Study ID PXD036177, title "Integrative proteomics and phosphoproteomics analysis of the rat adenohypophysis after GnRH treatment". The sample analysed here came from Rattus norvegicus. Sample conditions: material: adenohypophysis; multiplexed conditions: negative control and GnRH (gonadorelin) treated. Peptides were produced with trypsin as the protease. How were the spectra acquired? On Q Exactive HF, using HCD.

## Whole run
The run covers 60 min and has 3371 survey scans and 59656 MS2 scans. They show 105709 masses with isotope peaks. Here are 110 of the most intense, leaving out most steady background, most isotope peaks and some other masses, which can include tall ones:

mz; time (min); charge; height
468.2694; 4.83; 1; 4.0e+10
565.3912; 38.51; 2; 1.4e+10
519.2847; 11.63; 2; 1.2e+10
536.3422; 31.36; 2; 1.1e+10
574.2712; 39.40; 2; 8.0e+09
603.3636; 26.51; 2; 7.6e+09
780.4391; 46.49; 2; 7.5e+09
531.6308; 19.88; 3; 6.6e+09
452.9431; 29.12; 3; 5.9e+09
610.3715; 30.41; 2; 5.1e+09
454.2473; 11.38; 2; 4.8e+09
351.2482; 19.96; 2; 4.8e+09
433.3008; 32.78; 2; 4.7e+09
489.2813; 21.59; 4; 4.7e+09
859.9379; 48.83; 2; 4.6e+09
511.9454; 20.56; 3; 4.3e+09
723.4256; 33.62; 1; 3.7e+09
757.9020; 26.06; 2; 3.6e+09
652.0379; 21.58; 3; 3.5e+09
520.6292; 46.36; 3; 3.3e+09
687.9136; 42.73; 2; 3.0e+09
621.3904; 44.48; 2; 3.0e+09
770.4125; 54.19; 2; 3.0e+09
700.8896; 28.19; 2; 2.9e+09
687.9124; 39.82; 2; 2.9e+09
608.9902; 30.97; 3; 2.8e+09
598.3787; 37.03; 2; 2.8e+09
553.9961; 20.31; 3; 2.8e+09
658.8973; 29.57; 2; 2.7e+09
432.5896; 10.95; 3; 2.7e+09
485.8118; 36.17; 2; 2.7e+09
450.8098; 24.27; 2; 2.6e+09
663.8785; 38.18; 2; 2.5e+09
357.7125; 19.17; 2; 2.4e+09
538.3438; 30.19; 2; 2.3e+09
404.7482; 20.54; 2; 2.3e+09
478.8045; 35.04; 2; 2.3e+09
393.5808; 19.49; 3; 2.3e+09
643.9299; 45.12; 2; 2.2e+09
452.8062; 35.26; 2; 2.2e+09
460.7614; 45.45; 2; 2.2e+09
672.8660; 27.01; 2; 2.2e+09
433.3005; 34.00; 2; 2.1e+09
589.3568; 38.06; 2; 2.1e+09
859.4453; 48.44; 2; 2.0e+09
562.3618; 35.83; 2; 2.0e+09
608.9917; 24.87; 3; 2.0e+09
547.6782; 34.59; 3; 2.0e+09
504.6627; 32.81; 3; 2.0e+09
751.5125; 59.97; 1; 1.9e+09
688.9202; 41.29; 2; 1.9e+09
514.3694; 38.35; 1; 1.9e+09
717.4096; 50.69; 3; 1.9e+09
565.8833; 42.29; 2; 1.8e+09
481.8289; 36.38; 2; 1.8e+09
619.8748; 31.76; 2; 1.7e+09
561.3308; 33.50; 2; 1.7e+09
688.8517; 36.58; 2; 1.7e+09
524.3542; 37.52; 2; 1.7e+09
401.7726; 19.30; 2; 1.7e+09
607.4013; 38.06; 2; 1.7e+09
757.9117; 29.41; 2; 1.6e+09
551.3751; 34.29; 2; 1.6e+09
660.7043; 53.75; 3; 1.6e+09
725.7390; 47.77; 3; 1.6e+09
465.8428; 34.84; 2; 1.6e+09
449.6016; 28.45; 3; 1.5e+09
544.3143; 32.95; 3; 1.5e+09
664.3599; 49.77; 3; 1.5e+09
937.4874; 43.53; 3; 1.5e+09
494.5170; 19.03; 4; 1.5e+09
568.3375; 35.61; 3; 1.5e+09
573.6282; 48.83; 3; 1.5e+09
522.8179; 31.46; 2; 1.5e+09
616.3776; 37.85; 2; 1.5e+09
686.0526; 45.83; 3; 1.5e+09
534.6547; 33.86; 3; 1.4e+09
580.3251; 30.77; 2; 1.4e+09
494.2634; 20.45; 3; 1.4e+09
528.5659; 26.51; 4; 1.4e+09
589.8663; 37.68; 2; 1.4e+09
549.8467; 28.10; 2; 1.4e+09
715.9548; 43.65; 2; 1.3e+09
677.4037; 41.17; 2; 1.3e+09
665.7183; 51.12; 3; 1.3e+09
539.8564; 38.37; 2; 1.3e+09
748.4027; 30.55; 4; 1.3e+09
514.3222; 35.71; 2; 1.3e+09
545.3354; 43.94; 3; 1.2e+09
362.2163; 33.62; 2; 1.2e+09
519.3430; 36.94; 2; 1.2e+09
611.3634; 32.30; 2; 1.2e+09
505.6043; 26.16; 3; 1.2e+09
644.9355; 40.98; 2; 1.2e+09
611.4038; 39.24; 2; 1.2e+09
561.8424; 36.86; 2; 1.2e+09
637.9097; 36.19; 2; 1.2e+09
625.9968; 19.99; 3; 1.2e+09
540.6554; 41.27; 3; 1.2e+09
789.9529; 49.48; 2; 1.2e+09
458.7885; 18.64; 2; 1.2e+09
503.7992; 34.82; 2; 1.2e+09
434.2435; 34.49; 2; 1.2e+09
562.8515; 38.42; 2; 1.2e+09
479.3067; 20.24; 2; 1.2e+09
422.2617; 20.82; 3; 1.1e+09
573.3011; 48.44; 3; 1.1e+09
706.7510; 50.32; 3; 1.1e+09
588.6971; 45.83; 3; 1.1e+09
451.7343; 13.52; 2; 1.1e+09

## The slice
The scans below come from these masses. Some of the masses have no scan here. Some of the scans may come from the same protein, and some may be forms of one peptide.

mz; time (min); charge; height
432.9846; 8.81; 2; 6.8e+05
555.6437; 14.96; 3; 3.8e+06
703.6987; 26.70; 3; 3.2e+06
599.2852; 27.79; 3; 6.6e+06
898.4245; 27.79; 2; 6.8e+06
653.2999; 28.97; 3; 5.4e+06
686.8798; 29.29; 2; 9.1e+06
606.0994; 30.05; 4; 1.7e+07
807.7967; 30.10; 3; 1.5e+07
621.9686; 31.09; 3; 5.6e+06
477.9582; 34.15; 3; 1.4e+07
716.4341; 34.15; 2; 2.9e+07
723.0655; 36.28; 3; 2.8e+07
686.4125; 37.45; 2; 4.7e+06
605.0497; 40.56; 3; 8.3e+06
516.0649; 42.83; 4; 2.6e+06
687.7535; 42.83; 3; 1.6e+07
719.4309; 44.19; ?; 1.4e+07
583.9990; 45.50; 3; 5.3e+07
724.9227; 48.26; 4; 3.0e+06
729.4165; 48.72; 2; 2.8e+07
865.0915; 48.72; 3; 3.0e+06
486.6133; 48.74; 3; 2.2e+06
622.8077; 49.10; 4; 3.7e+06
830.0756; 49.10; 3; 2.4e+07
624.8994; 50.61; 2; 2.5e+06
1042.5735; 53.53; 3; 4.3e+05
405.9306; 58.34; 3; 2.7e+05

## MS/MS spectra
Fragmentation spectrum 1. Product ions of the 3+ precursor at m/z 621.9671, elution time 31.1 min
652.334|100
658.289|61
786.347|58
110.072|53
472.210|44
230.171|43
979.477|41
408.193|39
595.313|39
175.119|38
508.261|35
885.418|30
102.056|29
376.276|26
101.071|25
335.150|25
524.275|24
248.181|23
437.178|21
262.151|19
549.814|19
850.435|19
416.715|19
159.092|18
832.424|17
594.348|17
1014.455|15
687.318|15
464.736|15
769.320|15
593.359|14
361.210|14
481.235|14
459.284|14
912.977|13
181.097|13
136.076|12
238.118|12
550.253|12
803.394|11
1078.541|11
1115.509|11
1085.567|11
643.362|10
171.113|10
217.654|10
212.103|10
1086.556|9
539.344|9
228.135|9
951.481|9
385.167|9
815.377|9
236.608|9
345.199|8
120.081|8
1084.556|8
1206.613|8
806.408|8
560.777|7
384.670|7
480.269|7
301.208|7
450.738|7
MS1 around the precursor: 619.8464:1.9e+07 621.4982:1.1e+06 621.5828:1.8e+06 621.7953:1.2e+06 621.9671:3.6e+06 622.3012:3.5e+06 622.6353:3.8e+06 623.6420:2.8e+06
Fragment matches: y1 175.12; y2 335.15; y3 472.21; y3^2 236.61; y4 658.29; y5 786.35; y6 885.42; y7 1014.46; y8 1115.51; b1 361.21; b2 524.28; b3 595.31; b4 652.33; b6 850.44; b7 979.48; b8 1078.54; b9 1206.61; y5-NH3 769.32; y5-NH3^2 385.17; b6-H2O 832.42; a7 951.48; internal VQ 228.14; imm Q 101.07; imm E 102.06; imm H 110.07; imm Y 136.08; imm W 159.09; cleaved tag 230.17
Best match: [+229.1629]-MYAGPTEVQWHC[+57.0215]R, secure

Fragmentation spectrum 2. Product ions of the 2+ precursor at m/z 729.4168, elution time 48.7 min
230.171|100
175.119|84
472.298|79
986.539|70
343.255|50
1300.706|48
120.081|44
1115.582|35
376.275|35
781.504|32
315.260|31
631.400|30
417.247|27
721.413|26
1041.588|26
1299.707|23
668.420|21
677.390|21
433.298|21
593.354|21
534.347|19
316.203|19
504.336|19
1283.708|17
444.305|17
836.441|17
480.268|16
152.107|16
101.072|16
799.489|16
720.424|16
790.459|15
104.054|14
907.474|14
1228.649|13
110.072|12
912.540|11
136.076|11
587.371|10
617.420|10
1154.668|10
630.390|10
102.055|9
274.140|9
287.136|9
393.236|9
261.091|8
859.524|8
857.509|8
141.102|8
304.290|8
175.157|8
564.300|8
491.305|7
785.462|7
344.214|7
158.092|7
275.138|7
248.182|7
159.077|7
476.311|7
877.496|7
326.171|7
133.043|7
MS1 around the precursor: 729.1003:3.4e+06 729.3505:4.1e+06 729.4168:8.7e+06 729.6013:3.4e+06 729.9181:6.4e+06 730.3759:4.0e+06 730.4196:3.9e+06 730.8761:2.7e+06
Fragment matches: y1 175.12; y3 417.25; y8 986.54; y9 1115.58; b1 343.26; b2 472.30; b4 668.42; b5 781.50; b6 912.54; b7 1041.59; b8 1154.67; b9 1283.71; y1-NH3 158.09; y2-NH3 287.14; a1 315.26; a2 444.31; internal ME 261.09; internal EPV 326.17; imm E 102.06; imm M 104.05; cleaved tag 230.17
Best match: [+229.1629]-LEPVIMELER, secure

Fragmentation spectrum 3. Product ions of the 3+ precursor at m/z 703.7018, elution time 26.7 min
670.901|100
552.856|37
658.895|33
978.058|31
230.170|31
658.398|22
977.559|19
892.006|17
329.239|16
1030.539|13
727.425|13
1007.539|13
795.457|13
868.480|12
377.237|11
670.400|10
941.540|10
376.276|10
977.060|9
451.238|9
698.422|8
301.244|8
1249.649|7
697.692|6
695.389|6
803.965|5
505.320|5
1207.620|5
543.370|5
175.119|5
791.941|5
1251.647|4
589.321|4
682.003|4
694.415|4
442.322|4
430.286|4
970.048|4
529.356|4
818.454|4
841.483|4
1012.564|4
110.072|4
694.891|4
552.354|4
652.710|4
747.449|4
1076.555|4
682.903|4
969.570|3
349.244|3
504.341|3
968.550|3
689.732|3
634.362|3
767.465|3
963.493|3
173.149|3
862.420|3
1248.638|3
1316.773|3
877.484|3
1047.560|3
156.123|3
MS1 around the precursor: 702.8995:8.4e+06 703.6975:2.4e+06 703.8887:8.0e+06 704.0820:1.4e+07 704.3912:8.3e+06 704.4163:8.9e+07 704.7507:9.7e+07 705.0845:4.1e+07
Fragment matches: y1 175.12; y8 963.49; y10 1207.62; b5^2 451.24; y6-H2O 695.39; p-NH3^3 697.69; cleaved tag 230.17
Best match: [+229.1629]-RRDEDMLYSPELAQR with an M+1 precursor, uncertain

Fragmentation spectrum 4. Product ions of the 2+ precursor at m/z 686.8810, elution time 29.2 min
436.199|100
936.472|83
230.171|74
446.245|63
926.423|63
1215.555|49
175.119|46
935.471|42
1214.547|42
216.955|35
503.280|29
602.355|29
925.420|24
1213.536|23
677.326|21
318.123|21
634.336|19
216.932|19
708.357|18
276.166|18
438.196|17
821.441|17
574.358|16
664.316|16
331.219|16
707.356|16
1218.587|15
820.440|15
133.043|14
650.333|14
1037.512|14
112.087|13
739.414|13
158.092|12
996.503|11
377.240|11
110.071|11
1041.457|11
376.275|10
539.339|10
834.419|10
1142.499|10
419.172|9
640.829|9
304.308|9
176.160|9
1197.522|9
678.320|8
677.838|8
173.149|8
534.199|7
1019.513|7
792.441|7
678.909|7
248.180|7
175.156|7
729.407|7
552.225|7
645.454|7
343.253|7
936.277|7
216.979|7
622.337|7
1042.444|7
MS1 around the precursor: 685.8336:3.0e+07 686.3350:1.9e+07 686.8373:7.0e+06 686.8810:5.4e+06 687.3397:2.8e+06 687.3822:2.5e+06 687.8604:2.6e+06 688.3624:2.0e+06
Fragment matches: y1 376.28; y2 539.34; y4 739.41; y6 996.50; b1 377.24; b3 634.34; b5 834.42; cleaved tag 230.17
Best match: [+229.1629]-FQEAEYK[+229.1629], probable
Probably mixed in: [+229.1629]-TDGFGIDTC[+57.0215]R [z=2] - y1 175.12; y3 436.20; b2 446.25; b4 650.33; b5 707.36; b6 820.44; y8 925.42; b7 935.47

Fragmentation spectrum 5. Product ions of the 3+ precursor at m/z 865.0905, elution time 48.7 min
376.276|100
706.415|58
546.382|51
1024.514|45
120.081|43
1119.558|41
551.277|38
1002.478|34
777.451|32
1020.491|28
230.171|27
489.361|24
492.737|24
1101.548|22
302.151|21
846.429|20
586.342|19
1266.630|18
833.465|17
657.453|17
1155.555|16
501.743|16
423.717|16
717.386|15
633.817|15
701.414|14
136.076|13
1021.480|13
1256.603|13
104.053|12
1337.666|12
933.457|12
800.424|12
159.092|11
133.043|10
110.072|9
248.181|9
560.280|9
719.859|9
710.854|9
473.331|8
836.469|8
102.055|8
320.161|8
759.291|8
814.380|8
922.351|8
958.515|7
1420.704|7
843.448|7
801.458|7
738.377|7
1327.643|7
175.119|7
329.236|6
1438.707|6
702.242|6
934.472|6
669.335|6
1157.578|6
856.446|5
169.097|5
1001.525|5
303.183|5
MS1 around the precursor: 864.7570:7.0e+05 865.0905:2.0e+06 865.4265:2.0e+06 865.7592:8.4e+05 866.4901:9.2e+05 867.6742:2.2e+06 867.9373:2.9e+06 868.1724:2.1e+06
Fragment matches: y1 376.28; y2 489.36; y3 546.38; y4 706.42; y5 777.45; y7 1024.51; y8 1155.56; y9 1256.60; y10 1327.64; b3 586.34; b4 717.39; b5 846.43; b6 933.46; b7 1020.49; b8 1119.56; b9 1266.63; b10 1337.67; b11 1438.71; b7-H2O 1002.48; b8-H2O 1101.55; b11-H2O 1420.70; internal FAT-H2O 302.15; internal FAT 320.16; imm E 102.06; imm M 104.05; imm F 120.08; imm C(cam) 133.04; cleaved tag 230.17
Best match: [+229.1629]-NIEMESSVFATMC[+57.0215]SAC[+57.0215]GLK[+229.1629], secure

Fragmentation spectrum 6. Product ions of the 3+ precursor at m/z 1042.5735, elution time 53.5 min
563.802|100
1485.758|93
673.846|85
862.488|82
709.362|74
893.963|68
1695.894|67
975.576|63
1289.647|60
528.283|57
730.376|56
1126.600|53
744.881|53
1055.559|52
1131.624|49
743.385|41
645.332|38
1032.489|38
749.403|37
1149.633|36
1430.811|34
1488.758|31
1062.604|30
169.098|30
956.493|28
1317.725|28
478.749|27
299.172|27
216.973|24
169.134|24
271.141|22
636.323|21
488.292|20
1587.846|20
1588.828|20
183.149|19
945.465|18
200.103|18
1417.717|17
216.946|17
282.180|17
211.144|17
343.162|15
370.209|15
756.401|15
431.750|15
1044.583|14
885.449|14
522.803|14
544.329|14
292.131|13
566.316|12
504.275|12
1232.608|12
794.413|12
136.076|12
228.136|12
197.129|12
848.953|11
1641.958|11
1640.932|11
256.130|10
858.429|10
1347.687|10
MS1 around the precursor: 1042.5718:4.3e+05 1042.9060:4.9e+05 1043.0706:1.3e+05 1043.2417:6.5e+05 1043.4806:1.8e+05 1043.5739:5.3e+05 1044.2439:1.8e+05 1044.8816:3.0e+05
Fragment matches: y4 504.28; y6 730.38; y7 858.43; y8 945.47; y9 1032.49; y11 1232.61; y12 1289.65; y12^2 645.33; y14 1485.76; y14^2 743.39; y16 1695.89; b3 636.32; b4 749.40; b5 862.49; b6 975.58; b7 1062.60; b8 1149.63; b10 1317.73; b11 1430.81; b13 1640.93; b7-H2O 1044.58; b8-H2O 1131.62; internal PA 169.10; internal PV-CO 169.13; internal LP-CO 183.15; internal PV 197.13; internal LP 211.14; internal SPA 256.13; internal PAL 282.18; internal SSPA 343.16; imm Y 136.08
Best match: [+229.1629]-YQDLLISSPALPLPVGSLSSQPESLER, secure

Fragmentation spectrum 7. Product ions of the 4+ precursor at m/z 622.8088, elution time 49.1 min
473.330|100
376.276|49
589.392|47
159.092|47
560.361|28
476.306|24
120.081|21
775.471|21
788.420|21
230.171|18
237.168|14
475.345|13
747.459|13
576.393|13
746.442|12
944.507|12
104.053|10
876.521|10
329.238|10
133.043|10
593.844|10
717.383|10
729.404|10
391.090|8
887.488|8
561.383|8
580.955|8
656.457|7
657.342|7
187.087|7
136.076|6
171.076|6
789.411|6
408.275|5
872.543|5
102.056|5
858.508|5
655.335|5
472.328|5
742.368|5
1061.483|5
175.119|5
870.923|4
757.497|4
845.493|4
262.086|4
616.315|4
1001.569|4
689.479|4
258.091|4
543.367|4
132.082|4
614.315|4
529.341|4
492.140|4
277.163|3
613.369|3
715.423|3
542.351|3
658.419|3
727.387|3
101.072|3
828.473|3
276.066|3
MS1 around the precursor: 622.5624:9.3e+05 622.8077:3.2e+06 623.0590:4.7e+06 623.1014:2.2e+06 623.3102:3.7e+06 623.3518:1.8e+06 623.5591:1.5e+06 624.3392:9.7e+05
Fragment matches: y1 376.28; y2 473.33; y2^2 237.17; y3 560.36; y4 746.44; b1 329.24; b2 476.31; b3 589.39; b4 775.47; b5 876.52; y3-H2O 542.35; b5-H2O 858.51; internal TC[+57.0215] 262.09; internal C[+57.0215]D 276.07; internal C[+57.0215]DD 391.09; internal TC[+57.0215]DD 492.14; imm M 104.05; imm F 120.08; imm C(cam) 133.04; imm W 159.09; cleaved tag 230.17
Best match: [+229.1629]-VFIWTC[+57.0215]DDASGNM[+15.9949]WSPK[+229.1629], secure

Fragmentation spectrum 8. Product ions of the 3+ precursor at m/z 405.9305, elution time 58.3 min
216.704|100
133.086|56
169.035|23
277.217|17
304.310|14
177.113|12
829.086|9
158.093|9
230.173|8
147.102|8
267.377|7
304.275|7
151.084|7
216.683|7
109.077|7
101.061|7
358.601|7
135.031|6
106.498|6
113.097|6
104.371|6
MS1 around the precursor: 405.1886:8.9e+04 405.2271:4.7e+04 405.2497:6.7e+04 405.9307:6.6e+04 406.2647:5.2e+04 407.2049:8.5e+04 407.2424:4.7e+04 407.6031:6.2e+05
Fragment matches: none made
Best match: no confident match

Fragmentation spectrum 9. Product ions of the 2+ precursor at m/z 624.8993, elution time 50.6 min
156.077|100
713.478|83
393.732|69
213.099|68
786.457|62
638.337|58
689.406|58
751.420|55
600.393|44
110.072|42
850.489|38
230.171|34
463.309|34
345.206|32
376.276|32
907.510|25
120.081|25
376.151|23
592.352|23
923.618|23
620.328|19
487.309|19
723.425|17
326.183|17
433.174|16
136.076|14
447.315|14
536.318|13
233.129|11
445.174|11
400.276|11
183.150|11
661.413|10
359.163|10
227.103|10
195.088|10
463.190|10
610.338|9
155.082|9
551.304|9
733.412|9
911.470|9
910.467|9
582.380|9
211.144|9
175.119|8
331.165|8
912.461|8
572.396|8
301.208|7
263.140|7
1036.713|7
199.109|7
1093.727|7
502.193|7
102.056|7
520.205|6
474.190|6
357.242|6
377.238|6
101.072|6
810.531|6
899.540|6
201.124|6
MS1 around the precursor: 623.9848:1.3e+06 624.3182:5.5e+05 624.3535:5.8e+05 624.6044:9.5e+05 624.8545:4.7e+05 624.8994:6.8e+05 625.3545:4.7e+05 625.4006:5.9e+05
Fragment matches: y1 156.08; y2 213.10; y3 326.18; y5 536.32; b1 301.21; b2 400.28; b3 487.31; b4 600.39; b5 713.48; b6 810.53; b7 923.62; b9 1093.73; y2-H2O 195.09; b4-H2O 582.38; a4 572.40; imm H 110.07; cleaved tag 230.17
Best match: [+229.1629]-AVSILPLLGH, secure

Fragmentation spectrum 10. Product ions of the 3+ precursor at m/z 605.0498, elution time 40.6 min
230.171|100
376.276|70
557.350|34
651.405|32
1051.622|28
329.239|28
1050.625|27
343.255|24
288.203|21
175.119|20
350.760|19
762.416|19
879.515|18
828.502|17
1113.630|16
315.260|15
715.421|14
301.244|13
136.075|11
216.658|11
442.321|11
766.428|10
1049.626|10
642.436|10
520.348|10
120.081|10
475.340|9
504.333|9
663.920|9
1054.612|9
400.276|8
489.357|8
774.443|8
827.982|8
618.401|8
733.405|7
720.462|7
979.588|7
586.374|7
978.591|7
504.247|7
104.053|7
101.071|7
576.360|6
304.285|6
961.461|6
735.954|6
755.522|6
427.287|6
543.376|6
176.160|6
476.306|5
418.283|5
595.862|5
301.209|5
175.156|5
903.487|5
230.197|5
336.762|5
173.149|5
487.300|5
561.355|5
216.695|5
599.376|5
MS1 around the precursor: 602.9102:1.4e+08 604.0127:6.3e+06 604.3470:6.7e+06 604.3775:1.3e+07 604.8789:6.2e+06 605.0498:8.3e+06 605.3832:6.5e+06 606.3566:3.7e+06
Fragment matches: y1 175.12; y4 487.30; y7 774.44; y8 903.49; y10 1113.63; y11^2 735.95; b1 343.26; b2^2 350.76; b5^2 520.35; b8^2 663.92; b9^2 720.46; a1 315.26; p-NH3^3 599.38; imm Q 101.07; cleaved tag 230.17
Best match: [+229.1629]-LK[+229.1629]PIESSILAQR, secure

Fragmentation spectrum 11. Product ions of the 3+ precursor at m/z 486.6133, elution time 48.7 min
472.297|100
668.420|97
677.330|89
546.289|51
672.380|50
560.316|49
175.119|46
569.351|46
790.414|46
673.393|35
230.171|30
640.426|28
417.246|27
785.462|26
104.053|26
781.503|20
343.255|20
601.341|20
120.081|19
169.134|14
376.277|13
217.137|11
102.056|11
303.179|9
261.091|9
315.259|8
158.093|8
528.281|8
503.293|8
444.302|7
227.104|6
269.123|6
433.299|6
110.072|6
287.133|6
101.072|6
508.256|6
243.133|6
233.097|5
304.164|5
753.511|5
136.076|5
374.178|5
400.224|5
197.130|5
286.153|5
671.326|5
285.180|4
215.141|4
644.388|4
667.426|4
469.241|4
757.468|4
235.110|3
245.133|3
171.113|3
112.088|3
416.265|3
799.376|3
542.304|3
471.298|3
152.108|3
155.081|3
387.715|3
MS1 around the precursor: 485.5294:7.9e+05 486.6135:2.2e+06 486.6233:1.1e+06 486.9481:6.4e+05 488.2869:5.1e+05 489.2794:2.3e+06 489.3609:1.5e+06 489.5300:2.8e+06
Same neutral mass as scan 2, at another charge and at about the same time. The peaks in common include that scan's b1, b2, b4, b5, y1 and y3.
Fragment matches: y1 175.12; y2 304.16; y3 417.25; y4 546.29; y5 677.33; y6 790.41; b1 343.26; b2 472.30; b3 569.35; b4 668.42; b5 781.50; y1-NH3 158.09; y2-H2O 286.15; y2-NH3 287.13; y3-NH3 400.22; y4-H2O 528.28; a1 315.26; a2 444.30; a4 640.43; a5 753.51; internal PV-CO 169.13; internal PV 197.13; internal EL-CO 215.14; internal IM-CO 217.14; internal EP 227.10; internal ME-CO 233.10; internal EL 243.13; internal IM 245.13; internal ME 261.09; internal IME 374.18; imm E 102.06; imm M 104.05; imm R-NH3 112.09; cleaved tag 230.17
Best match: [+229.1629]-LEPVIMELER, secure

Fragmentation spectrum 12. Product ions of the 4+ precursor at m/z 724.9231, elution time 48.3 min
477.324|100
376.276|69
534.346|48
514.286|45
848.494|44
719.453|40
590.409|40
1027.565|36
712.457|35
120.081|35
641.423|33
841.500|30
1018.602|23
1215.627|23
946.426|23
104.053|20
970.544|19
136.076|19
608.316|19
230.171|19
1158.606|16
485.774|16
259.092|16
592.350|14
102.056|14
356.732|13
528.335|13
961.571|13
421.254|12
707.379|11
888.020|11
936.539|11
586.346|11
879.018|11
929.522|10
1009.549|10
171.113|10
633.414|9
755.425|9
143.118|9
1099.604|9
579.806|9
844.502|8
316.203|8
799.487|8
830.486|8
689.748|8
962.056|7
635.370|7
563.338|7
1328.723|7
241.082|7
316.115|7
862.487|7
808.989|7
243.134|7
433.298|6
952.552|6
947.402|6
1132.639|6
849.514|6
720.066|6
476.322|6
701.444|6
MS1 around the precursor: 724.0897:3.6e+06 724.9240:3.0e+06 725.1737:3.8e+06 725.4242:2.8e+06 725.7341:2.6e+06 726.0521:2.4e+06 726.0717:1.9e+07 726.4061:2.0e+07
Fragment matches: y1 376.28; y2 477.32; y3 534.35; y4 633.41; y6 862.49; b7^2 808.99; b8^2 844.50; b8^3 563.34; b9^2 888.02; b9^3 592.35; b13^2 1132.64; b13^3 755.43; b9-H2O^2 879.02; b10-H2O^2 952.55; imm E 102.06; imm F 120.08; cleaved tag 230.17
Best match: [+229.1629]-K[+229.1629]K[+229.1629]EDELWASFLNDVGTK[+229.1629], secure

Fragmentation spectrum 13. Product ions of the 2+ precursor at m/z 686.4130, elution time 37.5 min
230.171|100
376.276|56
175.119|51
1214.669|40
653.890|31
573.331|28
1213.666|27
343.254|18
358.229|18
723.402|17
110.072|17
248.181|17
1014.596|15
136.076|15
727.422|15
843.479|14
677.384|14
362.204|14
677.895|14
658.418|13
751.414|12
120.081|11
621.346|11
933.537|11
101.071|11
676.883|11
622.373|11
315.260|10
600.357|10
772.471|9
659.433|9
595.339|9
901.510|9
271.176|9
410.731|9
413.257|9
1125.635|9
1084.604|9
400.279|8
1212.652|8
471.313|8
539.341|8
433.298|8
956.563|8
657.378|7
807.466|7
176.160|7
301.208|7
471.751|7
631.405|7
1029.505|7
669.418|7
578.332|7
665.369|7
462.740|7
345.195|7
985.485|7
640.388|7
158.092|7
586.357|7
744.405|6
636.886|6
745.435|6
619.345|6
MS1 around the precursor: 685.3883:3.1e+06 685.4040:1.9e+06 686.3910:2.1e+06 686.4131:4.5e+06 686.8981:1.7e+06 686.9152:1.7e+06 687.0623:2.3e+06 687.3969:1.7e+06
Fragment matches: y1 175.12; y7 772.47; y8 901.51; y9 1014.60; b1 358.23; b2 471.31; b3 600.36; b5 744.41; b6 843.48; b7 956.56; y1-NH3 158.09; y2-NH3 271.18; p-NH3^2 677.90; imm Q 101.07; cleaved tag 230.17
Best match: [+229.1629]-QLESGVLQIR, secure
Probably mixed in: [+229.1629]-HLDQPLPTSISTYK[+229.1629] [z=3] - y1 376.28; y2 539.34; b3 595.34; y3 640.39; b4 723.40; y4 727.42; b6 933.54; y8 1125.64

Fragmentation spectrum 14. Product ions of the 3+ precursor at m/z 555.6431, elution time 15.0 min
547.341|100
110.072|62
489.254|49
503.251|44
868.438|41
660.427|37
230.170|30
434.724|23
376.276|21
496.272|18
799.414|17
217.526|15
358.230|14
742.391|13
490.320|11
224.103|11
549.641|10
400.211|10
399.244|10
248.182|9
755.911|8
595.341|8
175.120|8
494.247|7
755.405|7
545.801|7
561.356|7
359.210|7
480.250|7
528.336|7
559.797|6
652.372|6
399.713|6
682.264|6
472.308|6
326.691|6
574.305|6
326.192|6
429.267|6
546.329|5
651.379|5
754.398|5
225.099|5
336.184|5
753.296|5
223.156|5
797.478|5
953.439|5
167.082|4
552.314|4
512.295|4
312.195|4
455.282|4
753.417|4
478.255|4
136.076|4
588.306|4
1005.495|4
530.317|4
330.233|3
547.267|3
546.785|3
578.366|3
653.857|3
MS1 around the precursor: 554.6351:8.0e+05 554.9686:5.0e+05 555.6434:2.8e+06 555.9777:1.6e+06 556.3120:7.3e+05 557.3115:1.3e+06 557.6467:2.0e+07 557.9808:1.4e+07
Fragment matches: y1 376.28; y2 490.32; y3 547.34; y4 660.43; y5 797.48; y5^2 399.24; y10^2 653.86; b1 359.21; b2 496.27; b3 595.34; b4 652.37; b5 753.42; b6 868.44; b6^2 434.72; b7 1005.50; b7^2 503.25; b8^2 559.80; b9^2 588.31; y2-H2O 472.31; y3-NH3 530.32; b2-H2O 478.26; b7-H2O^2 494.25; p-H2O^3 549.64; imm H 110.07; cleaved tag 230.17
Best match: [+229.1629]-EHVGTDHLGNK[+229.1629], secure

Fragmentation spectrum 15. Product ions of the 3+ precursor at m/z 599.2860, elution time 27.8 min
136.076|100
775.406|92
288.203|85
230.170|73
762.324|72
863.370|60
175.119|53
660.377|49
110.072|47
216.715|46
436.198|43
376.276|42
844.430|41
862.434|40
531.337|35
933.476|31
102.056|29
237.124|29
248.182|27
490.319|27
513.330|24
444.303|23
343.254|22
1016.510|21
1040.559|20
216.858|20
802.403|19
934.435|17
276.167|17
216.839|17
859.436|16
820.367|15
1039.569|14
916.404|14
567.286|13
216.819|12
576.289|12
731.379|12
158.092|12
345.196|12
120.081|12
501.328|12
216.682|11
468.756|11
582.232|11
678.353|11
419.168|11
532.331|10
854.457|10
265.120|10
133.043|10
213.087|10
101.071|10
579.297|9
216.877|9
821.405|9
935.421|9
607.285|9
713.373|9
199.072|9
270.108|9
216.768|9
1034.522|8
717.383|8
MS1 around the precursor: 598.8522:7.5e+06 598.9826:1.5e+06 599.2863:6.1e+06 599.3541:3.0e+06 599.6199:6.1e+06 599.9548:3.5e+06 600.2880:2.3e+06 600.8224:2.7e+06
Fragment matches: y1 175.12; y2 276.17; y3 436.20; y5 762.32; y6 863.37; b1 343.25; b2 444.30; b3 531.34; b4 660.38; b5 775.41; b6 862.43; b7 933.48; b8 1034.52; y1-NH3 158.09; y3-NH3 419.17; y4-NH3 582.23; y7-H2O 916.40; b3-H2O 513.33; b6-H2O 844.43; b8-H2O 1016.51; internal TY-CO 237.12; internal TY 265.12; imm E 102.06; imm C(cam) 133.04; imm Y 136.08; cleaved tag 230.17
Best match: [+229.1629]-LTSEDSATYYC[+57.0215]TR, secure

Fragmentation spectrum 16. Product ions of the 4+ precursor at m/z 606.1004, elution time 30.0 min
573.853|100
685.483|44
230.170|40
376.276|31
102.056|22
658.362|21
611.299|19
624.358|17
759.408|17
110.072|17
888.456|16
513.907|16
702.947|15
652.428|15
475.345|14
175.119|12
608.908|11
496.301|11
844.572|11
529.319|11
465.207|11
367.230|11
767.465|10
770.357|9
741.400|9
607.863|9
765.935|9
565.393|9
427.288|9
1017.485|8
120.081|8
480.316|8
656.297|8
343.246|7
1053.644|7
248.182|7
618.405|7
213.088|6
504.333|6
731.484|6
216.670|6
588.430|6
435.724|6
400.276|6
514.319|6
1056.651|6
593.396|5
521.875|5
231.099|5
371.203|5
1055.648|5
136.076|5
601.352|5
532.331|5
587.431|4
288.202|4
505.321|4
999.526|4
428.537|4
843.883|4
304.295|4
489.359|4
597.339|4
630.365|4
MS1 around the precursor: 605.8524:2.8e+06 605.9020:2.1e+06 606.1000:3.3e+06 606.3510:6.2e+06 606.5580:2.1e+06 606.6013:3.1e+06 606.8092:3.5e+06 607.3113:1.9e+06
Fragment matches: y1 376.28; y2 475.35; y3 588.43; y4 685.48; y4^2 343.25; y5^2 521.88; y6^2 565.39; y7^2 608.91; y8^2 652.43; y9^2 702.95; y10^2 767.47; b2 400.28; b3 529.32; b4 658.36; b5 759.41; b6 888.46; b7 1017.49; b5-H2O 741.40; a4 630.37; internal SSK[+229.1629]-H2O 514.32; internal SSK[+229.1629] 532.33; imm E 102.06; cleaved tag 230.17
Best match: [+229.1629]-VAEETEETSSSK[+229.1629]PLVK[+229.1629], secure

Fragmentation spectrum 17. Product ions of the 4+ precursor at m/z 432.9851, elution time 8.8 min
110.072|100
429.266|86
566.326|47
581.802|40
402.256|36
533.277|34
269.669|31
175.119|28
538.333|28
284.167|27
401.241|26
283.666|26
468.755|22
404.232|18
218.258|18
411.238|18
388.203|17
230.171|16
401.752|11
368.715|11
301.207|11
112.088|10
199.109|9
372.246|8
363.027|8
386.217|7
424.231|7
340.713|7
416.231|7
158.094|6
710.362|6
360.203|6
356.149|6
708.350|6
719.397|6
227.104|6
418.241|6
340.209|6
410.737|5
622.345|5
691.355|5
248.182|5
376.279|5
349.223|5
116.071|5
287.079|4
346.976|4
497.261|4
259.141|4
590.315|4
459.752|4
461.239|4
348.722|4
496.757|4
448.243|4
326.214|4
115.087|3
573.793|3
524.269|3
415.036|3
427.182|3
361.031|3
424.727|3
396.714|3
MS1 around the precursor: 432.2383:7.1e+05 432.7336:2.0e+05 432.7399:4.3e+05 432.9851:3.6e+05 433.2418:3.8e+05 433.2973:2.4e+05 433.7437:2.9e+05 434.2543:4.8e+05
Fragment matches: y1 175.12; y3 386.22; y6^2 368.72; y7^2 404.23; y8^2 468.76; y9^2 533.28; y10^2 581.80; y10^3 388.20; b1 301.21; b2 372.25; b3 429.27; b4 566.33; b4^2 283.67; b6^2 396.71; b7^2 461.24; b8^2 496.76; b11^3 448.24; y1-NH3 158.09; y5-NH3 622.35; y6-NH3 719.40; y6-NH3^2 360.20; y8-H2O^2 459.75; y9-H2O^2 524.27; a4 538.33; internal PE-CO 199.11; internal PE 227.10; internal PEEA 427.18; imm H 110.07; imm R-NH3 112.09; cleaved tag 230.17; b4^2 13C 284.17; b8^2 13C 497.26
Best match: [+229.1629]-AAGHPEEAPPRPNR with an M+1 precursor, secure

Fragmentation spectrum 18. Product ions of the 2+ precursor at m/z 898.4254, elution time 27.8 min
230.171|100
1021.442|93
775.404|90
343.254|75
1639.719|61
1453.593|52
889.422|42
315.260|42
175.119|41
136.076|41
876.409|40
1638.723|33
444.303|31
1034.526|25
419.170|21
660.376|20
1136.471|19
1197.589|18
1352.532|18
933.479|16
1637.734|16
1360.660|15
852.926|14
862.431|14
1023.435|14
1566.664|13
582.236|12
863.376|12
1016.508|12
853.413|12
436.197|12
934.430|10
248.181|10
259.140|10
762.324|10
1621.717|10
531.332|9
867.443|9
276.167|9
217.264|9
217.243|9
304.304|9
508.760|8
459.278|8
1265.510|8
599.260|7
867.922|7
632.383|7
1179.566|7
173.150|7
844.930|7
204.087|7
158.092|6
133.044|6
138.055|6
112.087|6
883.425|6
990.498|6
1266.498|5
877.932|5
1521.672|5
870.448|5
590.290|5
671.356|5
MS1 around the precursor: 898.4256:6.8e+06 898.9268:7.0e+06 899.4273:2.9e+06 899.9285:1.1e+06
Same neutral mass as scan 15, in a different charge state and at about the same time. Recurring here: scan 15's b6, b7, b8, y1, y2, y3, y5 and y6.
Fragment matches: y1 175.12; y2 276.17; y3 436.20; y4 599.26; y5 762.32; y6 863.38; y8 1021.44; y9 1136.47; y10 1265.51; y11 1352.53; y12 1453.59; b1 343.25; b2 444.30; b3 531.33; b4 660.38; b5 775.40; b6 862.43; b7 933.48; b8 1034.53; b9 1197.59; b10 1360.66; b12 1621.72; y1-NH3 158.09; y2-NH3 259.14; y3-NH3 419.17; y4-NH3 582.24; b8-H2O 1016.51; b9-H2O 1179.57; a1 315.26; a4 632.38; p-H2O^2 889.42; imm R-NH3 112.09; imm C(cam) 133.04; imm Y 136.08; cleaved tag 230.17
Best match: [+229.1629]-LTSEDSATYYC[+57.0215]TR, secure

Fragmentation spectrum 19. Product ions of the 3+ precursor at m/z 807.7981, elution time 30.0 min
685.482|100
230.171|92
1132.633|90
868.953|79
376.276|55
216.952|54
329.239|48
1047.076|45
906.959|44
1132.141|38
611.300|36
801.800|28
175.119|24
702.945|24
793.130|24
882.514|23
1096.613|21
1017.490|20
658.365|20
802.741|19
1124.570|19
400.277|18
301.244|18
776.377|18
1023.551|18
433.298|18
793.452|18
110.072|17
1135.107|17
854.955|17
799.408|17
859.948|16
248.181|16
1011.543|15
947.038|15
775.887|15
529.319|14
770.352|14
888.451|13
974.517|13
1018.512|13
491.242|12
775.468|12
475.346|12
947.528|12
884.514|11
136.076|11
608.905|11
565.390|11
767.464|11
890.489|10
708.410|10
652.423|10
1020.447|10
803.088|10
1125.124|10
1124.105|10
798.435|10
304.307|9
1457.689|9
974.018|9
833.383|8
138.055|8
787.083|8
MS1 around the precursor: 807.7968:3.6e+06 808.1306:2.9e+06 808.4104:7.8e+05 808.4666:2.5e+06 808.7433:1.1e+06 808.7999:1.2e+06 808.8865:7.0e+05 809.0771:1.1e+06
Same neutral mass as scan 16, at another charge and at about the same time. Shared peaks include that scan's y1, y2, y4, y6^2, y7^2, y8^2, y9^2 and y10^2.
Fragment matches: y1 376.28; y2 475.35; y4 685.48; y6^2 565.39; y7^2 608.91; y8^2 652.42; y9^2 702.95; y10^2 767.46; y12^2 882.51; y13^2 947.04; y14^2 1011.54; y15^2 1047.08; b1 329.24; b2 400.28; b3 529.32; b4 658.37; b6 888.45; b7 1017.49; b12^2 868.95; b14^2 974.02; b15^2 1023.55; b12-H2O^2 859.95; a1 301.24; p-H2O^3 801.80; cleaved tag 230.17; b14^2 13C 974.52
Best match: [+229.1629]-VAEETEETSSSK[+229.1629]PLVK[+229.1629], secure

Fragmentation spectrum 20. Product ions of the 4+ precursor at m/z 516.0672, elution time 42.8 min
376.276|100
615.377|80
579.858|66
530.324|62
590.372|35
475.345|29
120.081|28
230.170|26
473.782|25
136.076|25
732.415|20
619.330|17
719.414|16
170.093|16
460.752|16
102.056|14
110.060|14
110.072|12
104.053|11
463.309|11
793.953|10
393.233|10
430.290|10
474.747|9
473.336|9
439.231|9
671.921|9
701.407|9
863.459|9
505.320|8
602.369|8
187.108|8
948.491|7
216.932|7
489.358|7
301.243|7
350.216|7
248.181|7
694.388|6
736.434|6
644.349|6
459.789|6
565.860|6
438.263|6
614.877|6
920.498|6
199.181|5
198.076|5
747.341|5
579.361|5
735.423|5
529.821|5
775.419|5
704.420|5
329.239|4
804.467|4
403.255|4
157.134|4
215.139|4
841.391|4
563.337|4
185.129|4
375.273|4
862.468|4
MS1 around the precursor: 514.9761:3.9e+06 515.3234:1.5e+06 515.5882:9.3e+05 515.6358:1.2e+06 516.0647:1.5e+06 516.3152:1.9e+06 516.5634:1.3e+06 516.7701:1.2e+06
Fragment matches: y1 376.28; y2 475.35; y3 590.37; y4 719.41; b3^2 438.26; b4^2 473.78; b5^2 530.32; b6^2 579.86; b7^2 615.38; b8^2 671.92; b9^2 736.43; b10^2 793.95; y4-H2O 701.41; internal AL-CO 157.13; internal AL 185.13; imm E 102.06; cleaved tag 230.17
Best match: [+229.1629]-K[+229.1629]QC[+57.0215]ALVALEDVK[+229.1629], secure

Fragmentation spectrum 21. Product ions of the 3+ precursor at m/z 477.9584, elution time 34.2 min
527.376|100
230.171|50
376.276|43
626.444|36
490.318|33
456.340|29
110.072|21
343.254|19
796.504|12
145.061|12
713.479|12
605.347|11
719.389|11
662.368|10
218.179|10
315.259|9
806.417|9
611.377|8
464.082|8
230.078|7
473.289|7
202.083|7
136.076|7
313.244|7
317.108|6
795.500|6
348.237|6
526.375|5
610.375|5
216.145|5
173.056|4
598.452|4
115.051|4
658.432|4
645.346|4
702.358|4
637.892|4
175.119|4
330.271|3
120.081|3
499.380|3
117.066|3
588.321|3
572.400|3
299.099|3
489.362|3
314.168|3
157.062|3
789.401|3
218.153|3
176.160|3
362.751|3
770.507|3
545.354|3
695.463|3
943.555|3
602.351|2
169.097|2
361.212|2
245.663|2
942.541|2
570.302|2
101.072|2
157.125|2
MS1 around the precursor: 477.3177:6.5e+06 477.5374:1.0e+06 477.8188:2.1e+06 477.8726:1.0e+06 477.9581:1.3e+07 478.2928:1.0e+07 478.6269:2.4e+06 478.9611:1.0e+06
Fragment matches: y1 376.28; y2 490.32; y2^2 245.66; y3 605.35; y4 662.37; y5 719.39; y6 806.42; b1 343.25; b2 456.34; b3 527.38; b4 626.44; b5 713.48; b6 770.51; b8 942.54; y2-NH3 473.29; y3-NH3 588.32; y4-NH3 645.35; y5-NH3 702.36; y6-NH3 789.40; b5-H2O 695.46; a1 315.26; a3 499.38; a4 598.45; internal GG 115.05; internal SG-CO 117.07; internal SG 145.06; internal GD 173.06; internal SGG 202.08; internal DN 230.08; internal SGGD 317.11; cleaved tag 230.17
Best match: [+229.1629]-ILAVSGGDNK[+229.1629], secure

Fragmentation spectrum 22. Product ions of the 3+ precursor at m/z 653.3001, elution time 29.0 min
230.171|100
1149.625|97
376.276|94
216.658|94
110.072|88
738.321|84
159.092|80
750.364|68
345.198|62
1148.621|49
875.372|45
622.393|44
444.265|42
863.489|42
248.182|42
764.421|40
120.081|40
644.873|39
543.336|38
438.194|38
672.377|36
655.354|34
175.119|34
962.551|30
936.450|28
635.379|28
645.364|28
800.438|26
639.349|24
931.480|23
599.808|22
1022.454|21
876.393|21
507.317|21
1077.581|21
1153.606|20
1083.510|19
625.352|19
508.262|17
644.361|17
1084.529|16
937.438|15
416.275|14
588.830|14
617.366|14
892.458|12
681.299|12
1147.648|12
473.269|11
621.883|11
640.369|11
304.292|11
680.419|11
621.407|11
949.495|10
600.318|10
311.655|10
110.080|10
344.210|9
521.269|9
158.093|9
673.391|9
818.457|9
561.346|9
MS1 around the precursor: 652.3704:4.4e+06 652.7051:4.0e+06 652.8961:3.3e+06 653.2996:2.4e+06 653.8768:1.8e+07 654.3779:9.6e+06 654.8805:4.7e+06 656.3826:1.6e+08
Fragment matches: y1 175.12; y5 521.27; y6 681.30; y7 738.32; y8 875.37; y8^2 438.19; y9 1022.45; b2 508.26; b4 750.36; b5 936.45; b6 1083.51; y1-NH3 158.09; imm H 110.07; imm F 120.08; imm W 159.09; cleaved tag 230.17
Best match: [+229.1629]-YDNQWFHGC[+57.0215]TSTGR, secure

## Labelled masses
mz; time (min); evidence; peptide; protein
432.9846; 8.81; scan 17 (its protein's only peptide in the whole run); [+229.1629]-AAGHPEEAPPRPNR with an M+1 precursor; Cabin1 (rests on one peptide)
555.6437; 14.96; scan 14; [+229.1629]-EHVGTDHLGNK[+229.1629]; Ndufaf2
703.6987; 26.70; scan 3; [+229.1629]-RRDEDMLYSPELAQR with an M+1 precursor (only a guess); Wbp11, if the peptide is right
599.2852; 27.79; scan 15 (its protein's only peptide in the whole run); [+229.1629]-LTSEDSATYYC[+57.0215]TR; Ig-like domain-containing protein (A0ABK0LGP7) (rests on one peptide)
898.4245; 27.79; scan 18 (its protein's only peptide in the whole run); [+229.1629]-LTSEDSATYYC[+57.0215]TR; Ig-like domain-containing protein (A0ABK0LGP7) (rests on one peptide)
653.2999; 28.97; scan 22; [+229.1629]-YDNQWFHGC[+57.0215]TSTGR; Mrc2
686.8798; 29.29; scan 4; [+229.1629]-FQEAEYK[+229.1629]; Mrc2
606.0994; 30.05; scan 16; [+229.1629]-VAEETEETSSSK[+229.1629]PLVK[+229.1629]; Cfdp1
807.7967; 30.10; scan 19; [+229.1629]-VAEETEETSSSK[+229.1629]PLVK[+229.1629]; Cfdp1
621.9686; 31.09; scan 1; [+229.1629]-MYAGPTEVQWHC[+57.0215]R; Papss1
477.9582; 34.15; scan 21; [+229.1629]-ILAVSGGDNK[+229.1629]; Sec13
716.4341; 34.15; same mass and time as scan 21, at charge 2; [+229.1629]-ILAVSGGDNK[+229.1629]; Sec13
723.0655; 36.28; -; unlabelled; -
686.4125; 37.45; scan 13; [+229.1629]-QLESGVLQIR; Robo1
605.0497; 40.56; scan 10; [+229.1629]-LK[+229.1629]PIESSILAQR; Rps6ka1
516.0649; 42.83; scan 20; [+229.1629]-K[+229.1629]QC[+57.0215]ALVALEDVK[+229.1629]; Pfkfb2
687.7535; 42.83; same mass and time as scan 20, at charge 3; [+229.1629]-K[+229.1629]QC[+57.0215]ALVALEDVK[+229.1629]; Pfkfb2
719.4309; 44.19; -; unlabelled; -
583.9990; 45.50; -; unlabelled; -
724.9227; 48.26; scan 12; [+229.1629]-K[+229.1629]K[+229.1629]EDELWASFLNDVGTK[+229.1629]; Cfdp1
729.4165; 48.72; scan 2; [+229.1629]-LEPVIMELER; Pfkfb2 (or a close relative)
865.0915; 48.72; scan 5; [+229.1629]-NIEMESSVFATMC[+57.0215]SAC[+57.0215]GLK[+229.1629]; Upp1
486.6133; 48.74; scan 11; [+229.1629]-LEPVIMELER; Pfkfb2 (or a close relative)
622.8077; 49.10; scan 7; [+229.1629]-VFIWTC[+57.0215]DDASGNM[+15.9949]WSPK[+229.1629]; Sec13
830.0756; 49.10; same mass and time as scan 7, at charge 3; [+229.1629]-VFIWTC[+57.0215]DDASGNM[+15.9949]WSPK[+229.1629]; Sec13
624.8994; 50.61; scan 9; [+229.1629]-AVSILPLLGH; Wbp11
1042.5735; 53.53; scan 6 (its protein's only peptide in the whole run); [+229.1629]-YQDLLISSPALPLPVGSLSSQPESLER; Dph2 (rests on one peptide)
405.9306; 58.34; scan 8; unlabelled; -

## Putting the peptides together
- Scans 2, 11 and 20: 2 peptides of 6-phosphofructo-2-kinase/fructose-2,6-bisphosphatase 2 (Pfkfb2, Q9JJH5). These scans cover residues 106-117 and 376-385 of its 557 residues. 1 of the peptides could also come from a close relative.
- Scans 4 and 22: 2 peptides of C-type mannose receptor 2 (Mrc2, Q4TU93). These scans cover residues 192-205 and 831-837 of its 1480 residues.
- Scans 7 and 21: 2 peptides of Protein SEC13 homolog (Sec13, Q5XFW8). These scans cover residues 240-256 and 276-285 of its 322 residues.
- Scans 12, 16 and 19: 2 peptides of Craniofacial development protein 1 (Cfdp1, Q75UQ2). These scans cover residues 104-120 and 131-146 of its 295 residues.